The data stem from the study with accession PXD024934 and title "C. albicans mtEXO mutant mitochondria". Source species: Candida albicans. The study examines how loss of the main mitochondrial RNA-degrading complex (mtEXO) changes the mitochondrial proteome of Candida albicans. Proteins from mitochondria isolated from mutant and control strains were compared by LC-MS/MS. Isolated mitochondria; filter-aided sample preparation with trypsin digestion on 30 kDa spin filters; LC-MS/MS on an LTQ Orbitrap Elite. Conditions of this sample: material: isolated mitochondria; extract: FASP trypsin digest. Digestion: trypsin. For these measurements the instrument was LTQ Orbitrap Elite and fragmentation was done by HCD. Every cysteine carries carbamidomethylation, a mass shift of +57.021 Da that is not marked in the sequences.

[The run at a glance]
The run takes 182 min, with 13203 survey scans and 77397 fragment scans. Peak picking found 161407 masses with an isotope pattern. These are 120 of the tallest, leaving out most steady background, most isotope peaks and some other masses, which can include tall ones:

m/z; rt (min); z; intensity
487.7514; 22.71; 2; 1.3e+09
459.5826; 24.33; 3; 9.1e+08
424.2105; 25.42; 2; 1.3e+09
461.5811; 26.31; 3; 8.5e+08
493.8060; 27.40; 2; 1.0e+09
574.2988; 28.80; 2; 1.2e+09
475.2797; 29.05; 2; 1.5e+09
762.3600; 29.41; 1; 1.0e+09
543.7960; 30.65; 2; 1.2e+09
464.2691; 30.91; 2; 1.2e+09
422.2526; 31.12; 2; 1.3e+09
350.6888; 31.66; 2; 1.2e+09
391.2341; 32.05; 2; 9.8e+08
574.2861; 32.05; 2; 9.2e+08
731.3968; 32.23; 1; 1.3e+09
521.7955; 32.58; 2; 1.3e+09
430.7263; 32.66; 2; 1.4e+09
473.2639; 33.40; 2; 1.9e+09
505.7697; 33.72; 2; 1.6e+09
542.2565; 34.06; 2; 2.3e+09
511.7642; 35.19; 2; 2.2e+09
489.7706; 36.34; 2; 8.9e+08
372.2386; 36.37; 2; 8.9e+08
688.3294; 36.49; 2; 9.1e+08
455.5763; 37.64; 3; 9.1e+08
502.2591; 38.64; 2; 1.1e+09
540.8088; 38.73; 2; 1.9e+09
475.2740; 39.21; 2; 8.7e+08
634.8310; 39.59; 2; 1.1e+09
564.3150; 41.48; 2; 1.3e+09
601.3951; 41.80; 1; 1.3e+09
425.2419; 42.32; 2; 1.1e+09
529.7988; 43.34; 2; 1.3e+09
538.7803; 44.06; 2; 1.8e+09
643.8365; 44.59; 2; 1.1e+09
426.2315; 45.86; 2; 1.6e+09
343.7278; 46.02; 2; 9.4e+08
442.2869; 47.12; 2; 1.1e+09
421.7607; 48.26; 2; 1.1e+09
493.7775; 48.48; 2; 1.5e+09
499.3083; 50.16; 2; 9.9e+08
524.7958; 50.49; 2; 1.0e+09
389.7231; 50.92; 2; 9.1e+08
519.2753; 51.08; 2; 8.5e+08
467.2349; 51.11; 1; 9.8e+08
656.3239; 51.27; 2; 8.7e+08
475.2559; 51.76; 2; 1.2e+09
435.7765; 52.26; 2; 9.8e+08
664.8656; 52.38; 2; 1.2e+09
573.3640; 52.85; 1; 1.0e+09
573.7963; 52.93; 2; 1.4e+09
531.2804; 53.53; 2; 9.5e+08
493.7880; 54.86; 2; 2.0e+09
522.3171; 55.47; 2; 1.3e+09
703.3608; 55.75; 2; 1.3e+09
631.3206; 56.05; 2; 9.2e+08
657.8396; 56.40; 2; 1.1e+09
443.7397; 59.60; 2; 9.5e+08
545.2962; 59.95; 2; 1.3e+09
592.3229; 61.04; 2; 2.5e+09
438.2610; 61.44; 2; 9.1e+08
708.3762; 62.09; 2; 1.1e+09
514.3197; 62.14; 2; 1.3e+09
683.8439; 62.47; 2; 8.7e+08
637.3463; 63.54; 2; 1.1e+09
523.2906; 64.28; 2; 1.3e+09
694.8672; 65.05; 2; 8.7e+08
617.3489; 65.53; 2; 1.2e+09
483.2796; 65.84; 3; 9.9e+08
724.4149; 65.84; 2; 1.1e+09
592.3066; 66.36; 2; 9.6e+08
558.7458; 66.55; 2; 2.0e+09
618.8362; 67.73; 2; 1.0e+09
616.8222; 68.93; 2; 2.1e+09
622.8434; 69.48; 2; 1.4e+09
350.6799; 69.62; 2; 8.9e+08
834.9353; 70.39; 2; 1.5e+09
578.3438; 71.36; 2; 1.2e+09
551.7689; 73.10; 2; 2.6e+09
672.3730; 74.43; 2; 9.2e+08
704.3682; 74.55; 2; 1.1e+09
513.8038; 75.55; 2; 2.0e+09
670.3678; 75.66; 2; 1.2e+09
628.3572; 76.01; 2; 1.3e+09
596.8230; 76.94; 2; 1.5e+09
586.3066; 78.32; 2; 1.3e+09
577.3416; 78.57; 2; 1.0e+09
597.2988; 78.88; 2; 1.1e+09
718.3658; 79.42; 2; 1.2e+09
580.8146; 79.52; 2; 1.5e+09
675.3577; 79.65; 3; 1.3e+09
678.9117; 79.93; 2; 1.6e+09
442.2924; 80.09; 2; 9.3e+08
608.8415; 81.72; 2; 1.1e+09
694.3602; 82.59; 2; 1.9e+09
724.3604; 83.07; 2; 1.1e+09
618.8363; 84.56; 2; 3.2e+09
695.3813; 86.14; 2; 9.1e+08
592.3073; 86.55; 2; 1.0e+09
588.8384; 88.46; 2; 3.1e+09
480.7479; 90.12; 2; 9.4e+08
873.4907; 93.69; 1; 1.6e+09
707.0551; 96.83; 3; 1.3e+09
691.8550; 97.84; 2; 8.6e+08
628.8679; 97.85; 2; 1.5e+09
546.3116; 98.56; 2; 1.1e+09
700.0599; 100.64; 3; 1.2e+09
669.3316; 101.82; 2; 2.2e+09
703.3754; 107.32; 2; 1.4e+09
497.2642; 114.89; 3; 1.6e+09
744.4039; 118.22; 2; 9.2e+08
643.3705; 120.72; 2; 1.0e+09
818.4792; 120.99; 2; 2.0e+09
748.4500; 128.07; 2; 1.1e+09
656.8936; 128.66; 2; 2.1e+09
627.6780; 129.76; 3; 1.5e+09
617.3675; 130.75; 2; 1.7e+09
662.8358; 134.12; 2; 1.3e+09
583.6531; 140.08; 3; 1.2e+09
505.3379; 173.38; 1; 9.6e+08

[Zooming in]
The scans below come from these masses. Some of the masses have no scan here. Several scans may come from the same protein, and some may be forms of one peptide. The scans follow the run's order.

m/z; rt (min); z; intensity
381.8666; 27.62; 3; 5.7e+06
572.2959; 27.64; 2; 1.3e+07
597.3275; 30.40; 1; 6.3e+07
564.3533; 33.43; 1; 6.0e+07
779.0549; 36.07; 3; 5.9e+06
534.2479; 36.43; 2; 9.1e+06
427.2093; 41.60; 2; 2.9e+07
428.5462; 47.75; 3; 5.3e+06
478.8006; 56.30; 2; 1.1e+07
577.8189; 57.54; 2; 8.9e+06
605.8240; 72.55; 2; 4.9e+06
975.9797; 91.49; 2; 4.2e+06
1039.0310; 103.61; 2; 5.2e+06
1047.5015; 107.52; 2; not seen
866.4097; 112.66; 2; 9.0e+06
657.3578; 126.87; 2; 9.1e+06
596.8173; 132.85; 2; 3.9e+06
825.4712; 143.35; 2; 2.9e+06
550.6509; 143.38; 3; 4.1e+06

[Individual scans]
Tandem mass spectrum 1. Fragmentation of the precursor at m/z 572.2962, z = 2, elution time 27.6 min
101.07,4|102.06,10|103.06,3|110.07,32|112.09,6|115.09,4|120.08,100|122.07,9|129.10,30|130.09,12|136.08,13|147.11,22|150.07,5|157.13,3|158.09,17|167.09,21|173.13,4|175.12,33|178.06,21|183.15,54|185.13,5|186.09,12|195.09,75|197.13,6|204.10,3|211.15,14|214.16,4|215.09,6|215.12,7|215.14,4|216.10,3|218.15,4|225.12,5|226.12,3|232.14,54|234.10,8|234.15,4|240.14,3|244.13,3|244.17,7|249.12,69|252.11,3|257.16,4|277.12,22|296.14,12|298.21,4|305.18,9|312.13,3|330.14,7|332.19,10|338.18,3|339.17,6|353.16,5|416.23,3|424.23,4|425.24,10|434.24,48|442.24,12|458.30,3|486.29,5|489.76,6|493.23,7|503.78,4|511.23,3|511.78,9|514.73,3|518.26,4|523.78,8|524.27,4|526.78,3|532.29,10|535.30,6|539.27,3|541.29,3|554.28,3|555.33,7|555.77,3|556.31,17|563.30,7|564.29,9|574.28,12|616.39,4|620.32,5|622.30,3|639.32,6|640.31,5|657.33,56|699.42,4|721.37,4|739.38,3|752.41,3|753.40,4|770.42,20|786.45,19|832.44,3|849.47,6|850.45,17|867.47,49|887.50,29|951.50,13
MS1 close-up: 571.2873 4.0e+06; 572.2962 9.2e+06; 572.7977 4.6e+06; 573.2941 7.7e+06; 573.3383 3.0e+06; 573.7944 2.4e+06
Shortlist: {"FEPITNHGTK": "very high"}
Protein: Protein kinase C-like 1 (PKC1, P43057)
Fragment assignments: y1 147.11, y3 305.18, y4 442.24, y6 657.33, y7 770.42, y8 867.47, y8(2+) 434.24, b2 277.12, y1-H2O 129.10, y1-NH3 130.09, y4-H2O 424.23, y6-H2O 639.32, y6-NH3 640.31, y7-H2O 752.41, y8-H2O 849.47, y8-NH3 850.45, y8-H2O(2+) 425.24, y9-H2O(2+) 489.76, a2 249.12, HG-CO internal 167.09, PI-CO internal 183.15, HG internal 195.09, IT-H2O internal 197.13, PI internal 211.15, IT internal 215.14, TN internal 216.10, NH internal 252.11, HGT internal 296.14, TNH internal 353.16, PITNHG internal 620.32, Imm-E 102.06, Imm-H 110.07, Imm-F 120.08

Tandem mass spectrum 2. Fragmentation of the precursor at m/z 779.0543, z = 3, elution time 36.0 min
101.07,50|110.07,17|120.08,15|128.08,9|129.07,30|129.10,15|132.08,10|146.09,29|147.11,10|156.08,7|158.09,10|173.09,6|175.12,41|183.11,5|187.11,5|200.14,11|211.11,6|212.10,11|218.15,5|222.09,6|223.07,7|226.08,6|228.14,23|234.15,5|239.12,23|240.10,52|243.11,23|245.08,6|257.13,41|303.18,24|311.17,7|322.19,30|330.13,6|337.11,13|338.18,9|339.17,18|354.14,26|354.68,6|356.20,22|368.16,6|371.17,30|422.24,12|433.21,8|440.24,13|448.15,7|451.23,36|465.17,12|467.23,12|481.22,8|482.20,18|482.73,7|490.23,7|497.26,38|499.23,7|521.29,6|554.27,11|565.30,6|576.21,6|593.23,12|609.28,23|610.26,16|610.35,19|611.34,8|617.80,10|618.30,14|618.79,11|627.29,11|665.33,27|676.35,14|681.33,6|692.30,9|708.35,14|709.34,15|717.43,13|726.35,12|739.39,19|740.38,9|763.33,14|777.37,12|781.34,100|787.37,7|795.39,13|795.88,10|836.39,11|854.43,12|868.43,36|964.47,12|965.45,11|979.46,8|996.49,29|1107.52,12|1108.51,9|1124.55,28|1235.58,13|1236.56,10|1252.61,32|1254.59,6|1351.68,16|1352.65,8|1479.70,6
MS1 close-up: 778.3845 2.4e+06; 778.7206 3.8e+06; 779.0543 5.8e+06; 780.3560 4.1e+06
Shortlist: {"QQNQQVQQVQQQEELGHQR at M+2": "very high"}
Protein: Protein kinase C-like 1 (PKC1, P43057)
Fragment assignments: y1 175.12, y2 303.18, y3 440.24, y4 497.26, y5 610.35, y6 739.39, y7 868.43, y8 996.49, y9 1124.55, y10 1252.61, y11 1351.68, y11(2+) 676.35, y12(2+) 740.38, b2 257.13, b3 371.17, b4 499.23, b5 627.29, b6 726.35, b7 854.43, y1-NH3 158.09, y8-NH3 979.46, y8-NH3(2+) 490.23, y9-NH3 1107.52, y9-NH3(2+) 554.27, y10-NH3 1235.58, y10-H2O(2+) 617.80, y10-NH3(2+) 618.30, y13-H2O(2+) 795.39, y13-NH3(2+) 795.88, b2-H2O 239.12, b2-NH3 240.10, b3-NH3 354.14, b4-H2O 481.22, b4-NH3 482.20, b5-H2O 609.28, b5-NH3 610.26, b6-H2O 708.35, b6-NH3 709.34, b8-H2O 964.47, b8-NH3 965.45, a1 101.07, QV-CO internal 200.14, QV internal 228.14, QN internal 243.11, QQV internal 356.20, Imm-H 110.07

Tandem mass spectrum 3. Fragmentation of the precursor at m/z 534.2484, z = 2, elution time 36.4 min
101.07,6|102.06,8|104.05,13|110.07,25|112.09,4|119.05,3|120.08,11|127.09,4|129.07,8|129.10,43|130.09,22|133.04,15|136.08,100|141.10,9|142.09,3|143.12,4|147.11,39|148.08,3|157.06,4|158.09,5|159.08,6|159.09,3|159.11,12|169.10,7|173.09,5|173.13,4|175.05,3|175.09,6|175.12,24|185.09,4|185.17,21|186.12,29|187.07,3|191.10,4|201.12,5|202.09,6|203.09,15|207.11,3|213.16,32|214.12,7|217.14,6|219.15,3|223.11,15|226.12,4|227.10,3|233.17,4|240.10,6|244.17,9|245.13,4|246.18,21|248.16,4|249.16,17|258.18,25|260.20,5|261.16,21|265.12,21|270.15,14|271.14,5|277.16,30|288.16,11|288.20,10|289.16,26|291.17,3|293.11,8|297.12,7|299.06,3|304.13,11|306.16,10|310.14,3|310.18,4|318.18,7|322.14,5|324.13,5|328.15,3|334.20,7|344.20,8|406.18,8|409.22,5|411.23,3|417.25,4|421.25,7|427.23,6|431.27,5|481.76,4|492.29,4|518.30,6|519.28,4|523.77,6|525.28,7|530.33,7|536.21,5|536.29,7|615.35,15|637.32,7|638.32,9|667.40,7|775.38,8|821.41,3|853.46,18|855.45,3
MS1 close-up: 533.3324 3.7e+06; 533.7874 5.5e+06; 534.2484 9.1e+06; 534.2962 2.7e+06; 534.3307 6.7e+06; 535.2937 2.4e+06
Shortlist: {"YECPSLGNK": "very high"}
Protein: Protein kinase C-like 1 (PKC1, P43057)
Fragment assignments: y1 147.11, y2 261.16, y3 318.18, y4 431.27, y5 518.30, y6 615.35, y7 775.38, b2 293.11, y1-H2O 129.10, y1-NH3 130.09, a2 265.12, Imm-E 102.06, Imm-C(cam) 133.04, Imm-Y 136.08

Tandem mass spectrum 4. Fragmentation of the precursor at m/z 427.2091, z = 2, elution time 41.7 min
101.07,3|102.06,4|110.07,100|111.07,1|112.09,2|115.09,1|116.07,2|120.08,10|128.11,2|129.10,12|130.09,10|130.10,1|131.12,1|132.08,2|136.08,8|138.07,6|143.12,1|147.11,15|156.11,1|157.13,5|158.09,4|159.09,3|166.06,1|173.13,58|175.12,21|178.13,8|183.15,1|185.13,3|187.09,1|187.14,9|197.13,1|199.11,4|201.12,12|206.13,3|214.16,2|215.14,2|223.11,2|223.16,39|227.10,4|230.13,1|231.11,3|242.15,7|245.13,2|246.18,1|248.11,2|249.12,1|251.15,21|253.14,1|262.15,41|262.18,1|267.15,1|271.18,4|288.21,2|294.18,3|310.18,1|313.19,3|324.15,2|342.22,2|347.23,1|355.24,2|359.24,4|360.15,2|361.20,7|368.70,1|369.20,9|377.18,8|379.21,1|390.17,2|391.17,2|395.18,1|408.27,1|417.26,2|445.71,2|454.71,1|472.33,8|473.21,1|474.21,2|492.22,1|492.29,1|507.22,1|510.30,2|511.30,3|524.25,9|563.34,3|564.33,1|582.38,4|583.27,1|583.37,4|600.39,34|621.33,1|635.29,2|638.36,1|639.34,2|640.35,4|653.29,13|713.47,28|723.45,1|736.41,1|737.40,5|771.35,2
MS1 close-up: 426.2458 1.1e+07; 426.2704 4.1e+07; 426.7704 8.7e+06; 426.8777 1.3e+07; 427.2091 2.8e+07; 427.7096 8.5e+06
Shortlist: none found

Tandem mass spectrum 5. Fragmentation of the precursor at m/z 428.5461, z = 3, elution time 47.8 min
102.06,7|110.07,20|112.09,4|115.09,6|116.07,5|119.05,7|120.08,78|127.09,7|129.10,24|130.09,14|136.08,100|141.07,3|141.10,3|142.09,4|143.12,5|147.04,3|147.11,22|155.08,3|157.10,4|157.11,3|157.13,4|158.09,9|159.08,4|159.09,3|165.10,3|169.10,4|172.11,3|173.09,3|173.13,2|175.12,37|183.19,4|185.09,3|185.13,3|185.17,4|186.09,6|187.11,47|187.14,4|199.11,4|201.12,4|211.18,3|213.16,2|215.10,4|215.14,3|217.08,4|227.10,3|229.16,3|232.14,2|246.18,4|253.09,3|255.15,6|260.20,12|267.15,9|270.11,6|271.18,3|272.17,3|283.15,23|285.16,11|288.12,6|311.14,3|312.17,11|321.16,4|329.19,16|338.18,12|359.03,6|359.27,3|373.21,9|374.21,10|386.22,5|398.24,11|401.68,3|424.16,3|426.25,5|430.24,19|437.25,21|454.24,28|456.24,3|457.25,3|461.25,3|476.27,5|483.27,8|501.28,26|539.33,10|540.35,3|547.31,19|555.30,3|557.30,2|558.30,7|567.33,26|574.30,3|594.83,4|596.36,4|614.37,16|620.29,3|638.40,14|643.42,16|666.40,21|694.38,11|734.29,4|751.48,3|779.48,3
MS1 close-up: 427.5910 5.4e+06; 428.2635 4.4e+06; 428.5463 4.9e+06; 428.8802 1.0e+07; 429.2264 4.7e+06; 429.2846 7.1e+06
Shortlist: {"YFHDNGIVYR": "moderate"}
Protein: Protein kinase C-like 1 (PKC1, P43057), if the peptide is right
Fragment assignments: y1 175.12, y2 338.18, y3 437.25, b2 311.14, b6 734.29, y1-H2O 157.11, y1-NH3 158.09, y2-NH3 321.16, a2 283.15, NGI internal 285.16, HDNG internal 424.16, Imm-H 110.07, Imm-R-NH3 112.09, Imm-F 120.08, Imm-Y 136.08

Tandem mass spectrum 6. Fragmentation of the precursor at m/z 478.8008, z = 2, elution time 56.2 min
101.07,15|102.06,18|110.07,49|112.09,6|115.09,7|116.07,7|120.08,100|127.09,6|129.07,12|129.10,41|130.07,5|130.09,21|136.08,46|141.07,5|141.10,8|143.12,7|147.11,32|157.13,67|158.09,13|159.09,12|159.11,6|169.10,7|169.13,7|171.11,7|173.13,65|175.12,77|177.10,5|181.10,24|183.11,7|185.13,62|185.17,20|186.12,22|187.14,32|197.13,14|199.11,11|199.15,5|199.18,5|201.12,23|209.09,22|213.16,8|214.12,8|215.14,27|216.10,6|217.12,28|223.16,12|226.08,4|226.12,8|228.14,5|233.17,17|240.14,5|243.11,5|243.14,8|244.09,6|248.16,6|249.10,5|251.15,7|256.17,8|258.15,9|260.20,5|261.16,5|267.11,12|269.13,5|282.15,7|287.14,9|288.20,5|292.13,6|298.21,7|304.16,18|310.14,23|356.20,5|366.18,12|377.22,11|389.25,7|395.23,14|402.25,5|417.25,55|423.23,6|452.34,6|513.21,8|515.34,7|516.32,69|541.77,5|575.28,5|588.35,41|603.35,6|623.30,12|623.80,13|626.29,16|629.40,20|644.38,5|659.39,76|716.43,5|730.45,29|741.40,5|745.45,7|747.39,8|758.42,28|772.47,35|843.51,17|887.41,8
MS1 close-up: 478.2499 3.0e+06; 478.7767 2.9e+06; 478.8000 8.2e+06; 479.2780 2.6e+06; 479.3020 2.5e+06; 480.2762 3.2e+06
Shortlist: {"LAIIKENR": "high"}
Protein: Uncharacterized protein (CAALFM_C204400WA, A0A1D8PH57)
Fragment assignments: y1 175.12, y5 659.39, y6 772.47, y7 843.51, b2 185.13, b3 298.21, y1-NH3 158.09, a2 157.13, Imm-E 102.06, Imm-R-NH3 112.09

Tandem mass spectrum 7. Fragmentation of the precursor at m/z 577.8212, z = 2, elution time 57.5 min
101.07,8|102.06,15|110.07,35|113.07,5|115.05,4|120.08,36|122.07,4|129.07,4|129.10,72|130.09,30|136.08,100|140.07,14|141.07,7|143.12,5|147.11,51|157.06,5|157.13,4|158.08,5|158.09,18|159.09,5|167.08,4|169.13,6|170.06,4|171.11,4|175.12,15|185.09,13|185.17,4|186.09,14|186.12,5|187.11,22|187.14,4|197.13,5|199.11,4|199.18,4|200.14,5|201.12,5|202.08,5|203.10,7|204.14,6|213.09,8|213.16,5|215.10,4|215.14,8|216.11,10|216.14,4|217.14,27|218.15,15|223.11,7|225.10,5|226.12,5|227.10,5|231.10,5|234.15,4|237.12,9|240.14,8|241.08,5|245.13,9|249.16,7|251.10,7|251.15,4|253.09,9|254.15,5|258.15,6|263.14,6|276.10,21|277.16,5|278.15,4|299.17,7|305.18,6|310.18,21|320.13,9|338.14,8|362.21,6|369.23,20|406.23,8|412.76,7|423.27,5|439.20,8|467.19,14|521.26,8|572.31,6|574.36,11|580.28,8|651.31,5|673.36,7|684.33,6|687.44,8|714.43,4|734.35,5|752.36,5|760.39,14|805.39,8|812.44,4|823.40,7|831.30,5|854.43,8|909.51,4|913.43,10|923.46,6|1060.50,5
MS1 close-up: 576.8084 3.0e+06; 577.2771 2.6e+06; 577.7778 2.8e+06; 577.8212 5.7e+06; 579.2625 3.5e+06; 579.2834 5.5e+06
Shortlist: {"DVDHIATALAK at M+1": "very high"}
Protein: Protein kinase C-like 1 (PKC1, P43057)
Fragment assignments: y1 147.11, y2 218.15, y6 574.36, y7 687.44, y8(2+) 412.76, b2 215.10, b4 467.19, b5 580.28, b6 651.31, b7 752.36, b8 823.40, y1-H2O 129.10, y1-NH3 130.09, y2-H2O 200.14, y2-NH3 201.12, b7-H2O 734.35, b8-H2O 805.39, a2 187.11, a4 439.20, Imm-H 110.07

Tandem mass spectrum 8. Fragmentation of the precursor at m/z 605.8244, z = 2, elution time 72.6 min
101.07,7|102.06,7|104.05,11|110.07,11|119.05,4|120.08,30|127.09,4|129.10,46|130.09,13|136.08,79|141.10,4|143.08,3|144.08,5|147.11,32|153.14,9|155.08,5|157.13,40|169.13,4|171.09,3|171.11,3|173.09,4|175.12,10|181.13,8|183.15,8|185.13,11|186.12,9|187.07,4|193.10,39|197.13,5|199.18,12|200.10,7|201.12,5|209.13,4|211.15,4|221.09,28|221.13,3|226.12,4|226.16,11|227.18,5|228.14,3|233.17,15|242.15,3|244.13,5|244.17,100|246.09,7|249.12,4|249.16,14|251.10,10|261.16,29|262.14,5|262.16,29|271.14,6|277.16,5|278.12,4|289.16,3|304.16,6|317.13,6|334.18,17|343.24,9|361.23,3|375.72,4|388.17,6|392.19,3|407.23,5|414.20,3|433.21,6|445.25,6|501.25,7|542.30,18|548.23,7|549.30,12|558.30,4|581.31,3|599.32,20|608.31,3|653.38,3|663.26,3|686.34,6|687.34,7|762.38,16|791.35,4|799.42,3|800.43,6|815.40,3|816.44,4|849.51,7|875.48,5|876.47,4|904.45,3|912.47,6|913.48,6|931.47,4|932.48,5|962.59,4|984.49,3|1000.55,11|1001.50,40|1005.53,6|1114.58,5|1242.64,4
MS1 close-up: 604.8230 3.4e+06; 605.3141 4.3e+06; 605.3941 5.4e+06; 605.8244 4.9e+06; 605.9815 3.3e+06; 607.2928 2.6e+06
Shortlist: not identified

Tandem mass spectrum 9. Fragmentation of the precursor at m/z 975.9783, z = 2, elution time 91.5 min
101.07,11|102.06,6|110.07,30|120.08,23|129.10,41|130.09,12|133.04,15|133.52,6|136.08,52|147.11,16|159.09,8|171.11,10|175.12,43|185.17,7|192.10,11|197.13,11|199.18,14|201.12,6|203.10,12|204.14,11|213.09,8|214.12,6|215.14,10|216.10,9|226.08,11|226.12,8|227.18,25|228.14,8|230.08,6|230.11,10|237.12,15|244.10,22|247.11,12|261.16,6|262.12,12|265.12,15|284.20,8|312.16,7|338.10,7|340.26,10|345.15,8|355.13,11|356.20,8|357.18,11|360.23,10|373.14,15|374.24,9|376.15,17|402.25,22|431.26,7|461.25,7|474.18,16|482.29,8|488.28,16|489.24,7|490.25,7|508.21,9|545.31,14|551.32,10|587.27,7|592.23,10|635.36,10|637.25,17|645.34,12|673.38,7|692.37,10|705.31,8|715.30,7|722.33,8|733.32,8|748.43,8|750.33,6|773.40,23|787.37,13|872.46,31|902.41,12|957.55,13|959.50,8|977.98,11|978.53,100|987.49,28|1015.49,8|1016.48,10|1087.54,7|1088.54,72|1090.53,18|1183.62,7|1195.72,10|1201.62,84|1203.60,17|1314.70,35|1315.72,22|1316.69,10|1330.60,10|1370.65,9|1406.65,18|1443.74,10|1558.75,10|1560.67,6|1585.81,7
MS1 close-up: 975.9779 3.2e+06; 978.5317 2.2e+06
Shortlist: {"YTENEILTDVQQDQVR": "very high"}
Protein: Protein kinase C-like 1 (PKC1, P43057)
Fragment assignments: y1 175.12, y3 402.25, y5 645.34, y6 773.40, y7 872.46, y8 987.49, y9 1088.54, y10 1201.62, y11 1314.70, y12 1443.74, b2 265.12, b4 508.21, b5 637.25, b6 750.33, y10-H2O 1183.62, b2-H2O 247.11, b3-H2O 376.15, a2 237.12, TEN internal 345.15, ENE-H2O internal 355.13, VQQ internal 356.20, NEI internal 357.18, ENE internal 373.14, TENE internal 474.18, Imm-Q 101.07, Imm-E 102.06, Imm-Y 136.08

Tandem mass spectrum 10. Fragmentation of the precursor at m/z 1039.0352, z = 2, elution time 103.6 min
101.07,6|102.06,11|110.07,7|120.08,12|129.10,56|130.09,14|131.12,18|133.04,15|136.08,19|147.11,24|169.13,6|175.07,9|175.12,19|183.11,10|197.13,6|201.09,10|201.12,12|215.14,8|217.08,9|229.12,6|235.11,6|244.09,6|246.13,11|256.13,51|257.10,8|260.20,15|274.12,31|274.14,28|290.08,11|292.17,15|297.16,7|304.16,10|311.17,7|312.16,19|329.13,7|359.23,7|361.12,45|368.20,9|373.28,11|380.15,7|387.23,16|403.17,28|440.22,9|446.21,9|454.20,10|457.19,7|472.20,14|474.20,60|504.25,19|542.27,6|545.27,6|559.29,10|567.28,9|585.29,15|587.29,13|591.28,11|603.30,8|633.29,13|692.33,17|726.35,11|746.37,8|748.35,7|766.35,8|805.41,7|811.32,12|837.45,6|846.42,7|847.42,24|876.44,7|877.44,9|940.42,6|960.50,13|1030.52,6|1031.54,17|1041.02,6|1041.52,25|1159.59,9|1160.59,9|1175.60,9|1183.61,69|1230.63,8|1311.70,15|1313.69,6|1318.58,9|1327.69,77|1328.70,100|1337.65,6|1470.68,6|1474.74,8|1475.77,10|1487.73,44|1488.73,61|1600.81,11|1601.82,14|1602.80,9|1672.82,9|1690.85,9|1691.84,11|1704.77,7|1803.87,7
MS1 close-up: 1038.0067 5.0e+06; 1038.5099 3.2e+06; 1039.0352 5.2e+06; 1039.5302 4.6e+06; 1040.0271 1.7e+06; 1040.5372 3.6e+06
Shortlist: {"SSVISEYKPSYSNFDLIK": "very high"}
Protein: Protein kinase C-like 1 (PKC1, P43057)
Fragment assignments: y1 147.11, y2 260.20, y3 373.28, y10 1183.61, y11 1311.70, y12 1474.74, y14 1690.85, b2 175.07, b3 274.14, b4 387.23, b6 603.30, b7 766.35, b15 1704.77, y1-H2O 129.10, y1-NH3 130.09, y14-H2O 1672.82, b3-H2O 256.13, b6-H2O 585.29, b7-H2O 748.35, b8-H2O 876.44, b8-NH3 877.44, a4 359.23, precursor-NH3(2+) 1030.52, SEY internal 380.15, Imm-E 102.06, Imm-F 120.08, Imm-Y 136.08, y14 M+1 1691.84

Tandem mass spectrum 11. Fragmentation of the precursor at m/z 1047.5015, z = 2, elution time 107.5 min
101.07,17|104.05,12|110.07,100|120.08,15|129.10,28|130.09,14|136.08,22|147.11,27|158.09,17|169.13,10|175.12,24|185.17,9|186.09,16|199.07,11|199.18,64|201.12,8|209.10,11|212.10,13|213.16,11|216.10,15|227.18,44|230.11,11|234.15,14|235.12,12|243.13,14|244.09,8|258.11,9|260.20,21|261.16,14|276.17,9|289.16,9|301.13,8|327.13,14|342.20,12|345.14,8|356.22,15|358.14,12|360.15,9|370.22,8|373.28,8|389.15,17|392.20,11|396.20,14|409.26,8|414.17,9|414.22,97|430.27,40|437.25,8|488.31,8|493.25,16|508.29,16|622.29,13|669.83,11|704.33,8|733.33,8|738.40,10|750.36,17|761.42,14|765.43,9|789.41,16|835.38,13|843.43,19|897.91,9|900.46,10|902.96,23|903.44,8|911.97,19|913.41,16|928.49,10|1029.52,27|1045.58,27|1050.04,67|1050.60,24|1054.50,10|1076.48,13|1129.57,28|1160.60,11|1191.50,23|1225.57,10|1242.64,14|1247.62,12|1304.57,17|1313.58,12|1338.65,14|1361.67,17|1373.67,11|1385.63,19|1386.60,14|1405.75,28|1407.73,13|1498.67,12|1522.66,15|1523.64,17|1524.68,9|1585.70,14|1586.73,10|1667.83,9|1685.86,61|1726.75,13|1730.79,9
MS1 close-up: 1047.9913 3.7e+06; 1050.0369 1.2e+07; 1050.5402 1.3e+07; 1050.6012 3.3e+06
Shortlist: {"IIESQSMIDYYQETMNK at M+1": "high"}
Protein: Protein kinase C-like 1 (PKC1, P43057)
Fragment assignments: y1 147.11, y2 261.16, y3 392.20, y4 493.25, y5 622.29, y7 913.41, y8 1076.48, y9 1191.50, y10 1304.57, y12 1522.66, b2 227.18, b3 356.22, y1-H2O 129.10, y1-NH3 130.09, y6-NH3 733.33, a2 199.18, Imm-Q 101.07, Imm-M 104.05, Imm-Y 136.08

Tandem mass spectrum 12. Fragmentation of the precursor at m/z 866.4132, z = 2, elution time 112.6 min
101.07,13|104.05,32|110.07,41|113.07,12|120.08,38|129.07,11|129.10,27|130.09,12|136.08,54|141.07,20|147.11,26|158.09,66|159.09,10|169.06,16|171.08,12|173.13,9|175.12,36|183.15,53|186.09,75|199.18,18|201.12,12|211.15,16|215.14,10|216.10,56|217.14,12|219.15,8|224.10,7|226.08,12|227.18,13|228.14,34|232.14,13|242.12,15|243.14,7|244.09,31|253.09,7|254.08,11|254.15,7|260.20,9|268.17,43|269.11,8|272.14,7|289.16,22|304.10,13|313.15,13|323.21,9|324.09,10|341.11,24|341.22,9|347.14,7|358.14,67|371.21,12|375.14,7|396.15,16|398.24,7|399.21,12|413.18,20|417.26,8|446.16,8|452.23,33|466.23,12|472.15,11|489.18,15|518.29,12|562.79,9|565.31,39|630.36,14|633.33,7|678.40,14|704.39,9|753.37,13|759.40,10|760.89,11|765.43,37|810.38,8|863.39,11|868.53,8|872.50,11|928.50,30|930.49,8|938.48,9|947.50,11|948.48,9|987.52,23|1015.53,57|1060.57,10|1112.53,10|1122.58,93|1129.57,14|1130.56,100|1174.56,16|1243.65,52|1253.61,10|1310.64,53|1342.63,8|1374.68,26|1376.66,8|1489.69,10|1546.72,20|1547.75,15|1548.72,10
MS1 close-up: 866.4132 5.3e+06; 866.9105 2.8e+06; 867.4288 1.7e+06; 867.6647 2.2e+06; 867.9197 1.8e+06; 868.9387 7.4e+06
Shortlist: no peptide assigned

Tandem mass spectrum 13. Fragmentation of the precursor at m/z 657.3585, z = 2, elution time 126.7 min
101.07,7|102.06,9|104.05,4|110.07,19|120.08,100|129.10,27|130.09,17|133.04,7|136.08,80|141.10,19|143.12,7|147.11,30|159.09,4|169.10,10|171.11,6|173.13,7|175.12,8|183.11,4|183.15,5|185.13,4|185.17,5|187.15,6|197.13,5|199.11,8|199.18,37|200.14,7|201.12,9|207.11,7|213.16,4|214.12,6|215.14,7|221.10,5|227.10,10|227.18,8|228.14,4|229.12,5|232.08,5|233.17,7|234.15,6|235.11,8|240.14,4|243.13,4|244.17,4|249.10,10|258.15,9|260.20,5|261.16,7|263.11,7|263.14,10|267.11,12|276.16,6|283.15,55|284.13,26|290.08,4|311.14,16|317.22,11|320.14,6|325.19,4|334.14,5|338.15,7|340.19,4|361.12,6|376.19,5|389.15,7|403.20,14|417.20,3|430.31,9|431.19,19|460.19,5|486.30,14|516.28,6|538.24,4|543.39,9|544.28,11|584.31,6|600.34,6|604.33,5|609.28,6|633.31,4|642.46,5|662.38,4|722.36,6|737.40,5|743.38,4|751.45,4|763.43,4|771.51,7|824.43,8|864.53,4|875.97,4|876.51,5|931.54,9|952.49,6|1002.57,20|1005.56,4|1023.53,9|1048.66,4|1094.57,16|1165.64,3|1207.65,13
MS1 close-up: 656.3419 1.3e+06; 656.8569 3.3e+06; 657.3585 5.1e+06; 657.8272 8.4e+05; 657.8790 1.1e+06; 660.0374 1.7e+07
Shortlist: {"FYACEVLLGLK at M+1": "very high"}
Protein: Protein kinase C-like 1 (PKC1, P43057)
Fragment assignments: y1 147.11, y2 260.20, y3 317.22, y4 430.31, y5 543.39, y6 642.46, y7 771.51, y8 931.54, y9 1002.57, y10 1165.64, b2 311.14, y1-H2O 129.10, y1-NH3 130.09, a2 283.15, ACE internal 361.12, CEV internal 389.15, ACEV internal 460.19, Imm-E 102.06, Imm-F 120.08, Imm-C(cam) 133.04, Imm-Y 136.08

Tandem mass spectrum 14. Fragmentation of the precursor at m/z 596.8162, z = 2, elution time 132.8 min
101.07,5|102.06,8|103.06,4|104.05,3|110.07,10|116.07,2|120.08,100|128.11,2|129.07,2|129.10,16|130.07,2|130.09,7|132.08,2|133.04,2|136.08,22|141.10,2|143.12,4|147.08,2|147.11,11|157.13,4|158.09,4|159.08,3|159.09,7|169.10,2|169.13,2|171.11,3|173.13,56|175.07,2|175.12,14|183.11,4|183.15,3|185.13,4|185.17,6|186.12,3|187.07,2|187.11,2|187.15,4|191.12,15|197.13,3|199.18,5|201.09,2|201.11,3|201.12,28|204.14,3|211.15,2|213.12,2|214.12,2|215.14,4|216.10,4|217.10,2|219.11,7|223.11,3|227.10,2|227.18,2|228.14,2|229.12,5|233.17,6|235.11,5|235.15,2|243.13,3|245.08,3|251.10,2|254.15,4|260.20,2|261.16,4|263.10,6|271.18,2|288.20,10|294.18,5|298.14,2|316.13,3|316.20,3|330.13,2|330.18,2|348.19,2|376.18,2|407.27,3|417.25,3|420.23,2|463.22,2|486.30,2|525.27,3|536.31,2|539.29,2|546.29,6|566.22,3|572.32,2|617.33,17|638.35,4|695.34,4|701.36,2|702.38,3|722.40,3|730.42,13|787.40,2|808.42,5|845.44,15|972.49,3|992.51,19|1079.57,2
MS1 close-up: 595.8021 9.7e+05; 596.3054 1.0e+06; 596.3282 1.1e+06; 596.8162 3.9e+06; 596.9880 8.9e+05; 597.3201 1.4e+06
Shortlist: {"SLFDLAEEIR": "very high"}
Protein: Protein kinase C-like 1 (PKC1, P43057)
Fragment assignments: y1 175.12, y2 288.20, y3 417.25, y4 546.29, y5 617.33, y6 730.42, y7 845.44, y8 992.51, b2 201.12, b3 348.19, b4 463.22, y1-NH3 158.09, y2-NH3 271.18, b2-H2O 183.11, b3-H2O 330.18, a2 173.13, LA-CO internal 157.13, LA internal 185.13, AE internal 201.09, EI-CO internal 215.14, DL internal 229.12, LF-CO internal 233.17, FD-CO internal 235.11, EI internal 243.13, LF internal 261.16, FD internal 263.10, AEE internal 330.13, Imm-E 102.06, Imm-F 120.08

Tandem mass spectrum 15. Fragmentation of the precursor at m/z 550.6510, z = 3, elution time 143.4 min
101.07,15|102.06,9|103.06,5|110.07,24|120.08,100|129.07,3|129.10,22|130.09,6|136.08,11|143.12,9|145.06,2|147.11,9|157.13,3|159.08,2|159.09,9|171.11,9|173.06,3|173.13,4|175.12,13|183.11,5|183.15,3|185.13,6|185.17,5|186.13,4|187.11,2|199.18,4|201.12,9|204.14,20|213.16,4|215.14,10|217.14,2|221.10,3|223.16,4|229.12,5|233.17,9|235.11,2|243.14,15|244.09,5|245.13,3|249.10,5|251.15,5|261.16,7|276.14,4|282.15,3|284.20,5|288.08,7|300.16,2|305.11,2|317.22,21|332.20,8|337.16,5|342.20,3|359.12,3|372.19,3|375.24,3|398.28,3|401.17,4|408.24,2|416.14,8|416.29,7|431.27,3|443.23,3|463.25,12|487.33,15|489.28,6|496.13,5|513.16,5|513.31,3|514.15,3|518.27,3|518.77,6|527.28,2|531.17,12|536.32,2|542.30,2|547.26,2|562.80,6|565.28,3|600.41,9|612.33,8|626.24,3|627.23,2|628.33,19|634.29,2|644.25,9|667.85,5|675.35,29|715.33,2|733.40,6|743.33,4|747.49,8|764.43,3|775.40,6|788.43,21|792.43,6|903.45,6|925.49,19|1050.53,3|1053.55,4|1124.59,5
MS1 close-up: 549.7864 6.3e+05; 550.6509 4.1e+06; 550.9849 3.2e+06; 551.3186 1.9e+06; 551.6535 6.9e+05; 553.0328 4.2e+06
Shortlist: {"KVGLDDFQFLAVLGK": "very high"}
Protein: Protein kinase C-like 1 (PKC1, P43057)
Fragment assignments: y1 147.11, y2 204.14, y3 317.22, y4 416.29, y5 487.33, y6 600.41, b4 398.28, b5 513.31, b6 628.33, b7 775.40, b8 903.45, b9 1050.53, y1-H2O 129.10, y1-NH3 130.09, y2-H2O 186.13, y2-NH3 187.11, b8-H2O(2+) 443.23, LAV internal 284.20, FLA internal 332.20, GLDD internal 401.17, FLAV internal 431.27, Imm-Q 101.07, Imm-F 120.08

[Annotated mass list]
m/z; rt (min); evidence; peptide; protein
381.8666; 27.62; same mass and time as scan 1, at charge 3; FEPITNHGTK; PKC1
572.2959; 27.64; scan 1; FEPITNHGTK; PKC1
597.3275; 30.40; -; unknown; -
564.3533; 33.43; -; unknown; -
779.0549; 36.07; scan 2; QQNQQVQQVQQQEELGHQR at M+2; PKC1
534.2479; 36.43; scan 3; YECPSLGNK; PKC1
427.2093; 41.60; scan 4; unknown; -
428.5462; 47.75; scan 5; YFHDNGIVYR (uncertain); PKC1, if the peptide is right
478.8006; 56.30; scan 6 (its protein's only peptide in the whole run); LAIIKENR; Uncharacterized protein (A0A1D8PH57) (rests on one peptide)
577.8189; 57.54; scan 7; DVDHIATALAK at M+1; PKC1
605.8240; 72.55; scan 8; unknown; -
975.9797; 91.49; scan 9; YTENEILTDVQQDQVR; PKC1
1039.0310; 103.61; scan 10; SSVISEYKPSYSNFDLIK; PKC1
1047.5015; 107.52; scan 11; IIESQSMIDYYQETMNK at M+1; PKC1
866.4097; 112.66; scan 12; unknown; -
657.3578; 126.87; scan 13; FYACEVLLGLK at M+1; PKC1
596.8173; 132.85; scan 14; SLFDLAEEIR; PKC1
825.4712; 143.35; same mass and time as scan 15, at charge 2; KVGLDDFQFLAVLGK; PKC1
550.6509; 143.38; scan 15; KVGLDDFQFLAVLGK; PKC1

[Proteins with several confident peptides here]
- Scans 1, 2, 3, 7, 9, 10, 11, 13, 14 and 15: 10 peptides of Protein kinase C-like 1 (PKC1, P43057). These scans cover residues 53-69, 89-115, 217-227, 288-297, 483-492, 697-712, 730-748, 764-778 and 874-884 of its 1097 residues. Scan 5 may belong here too.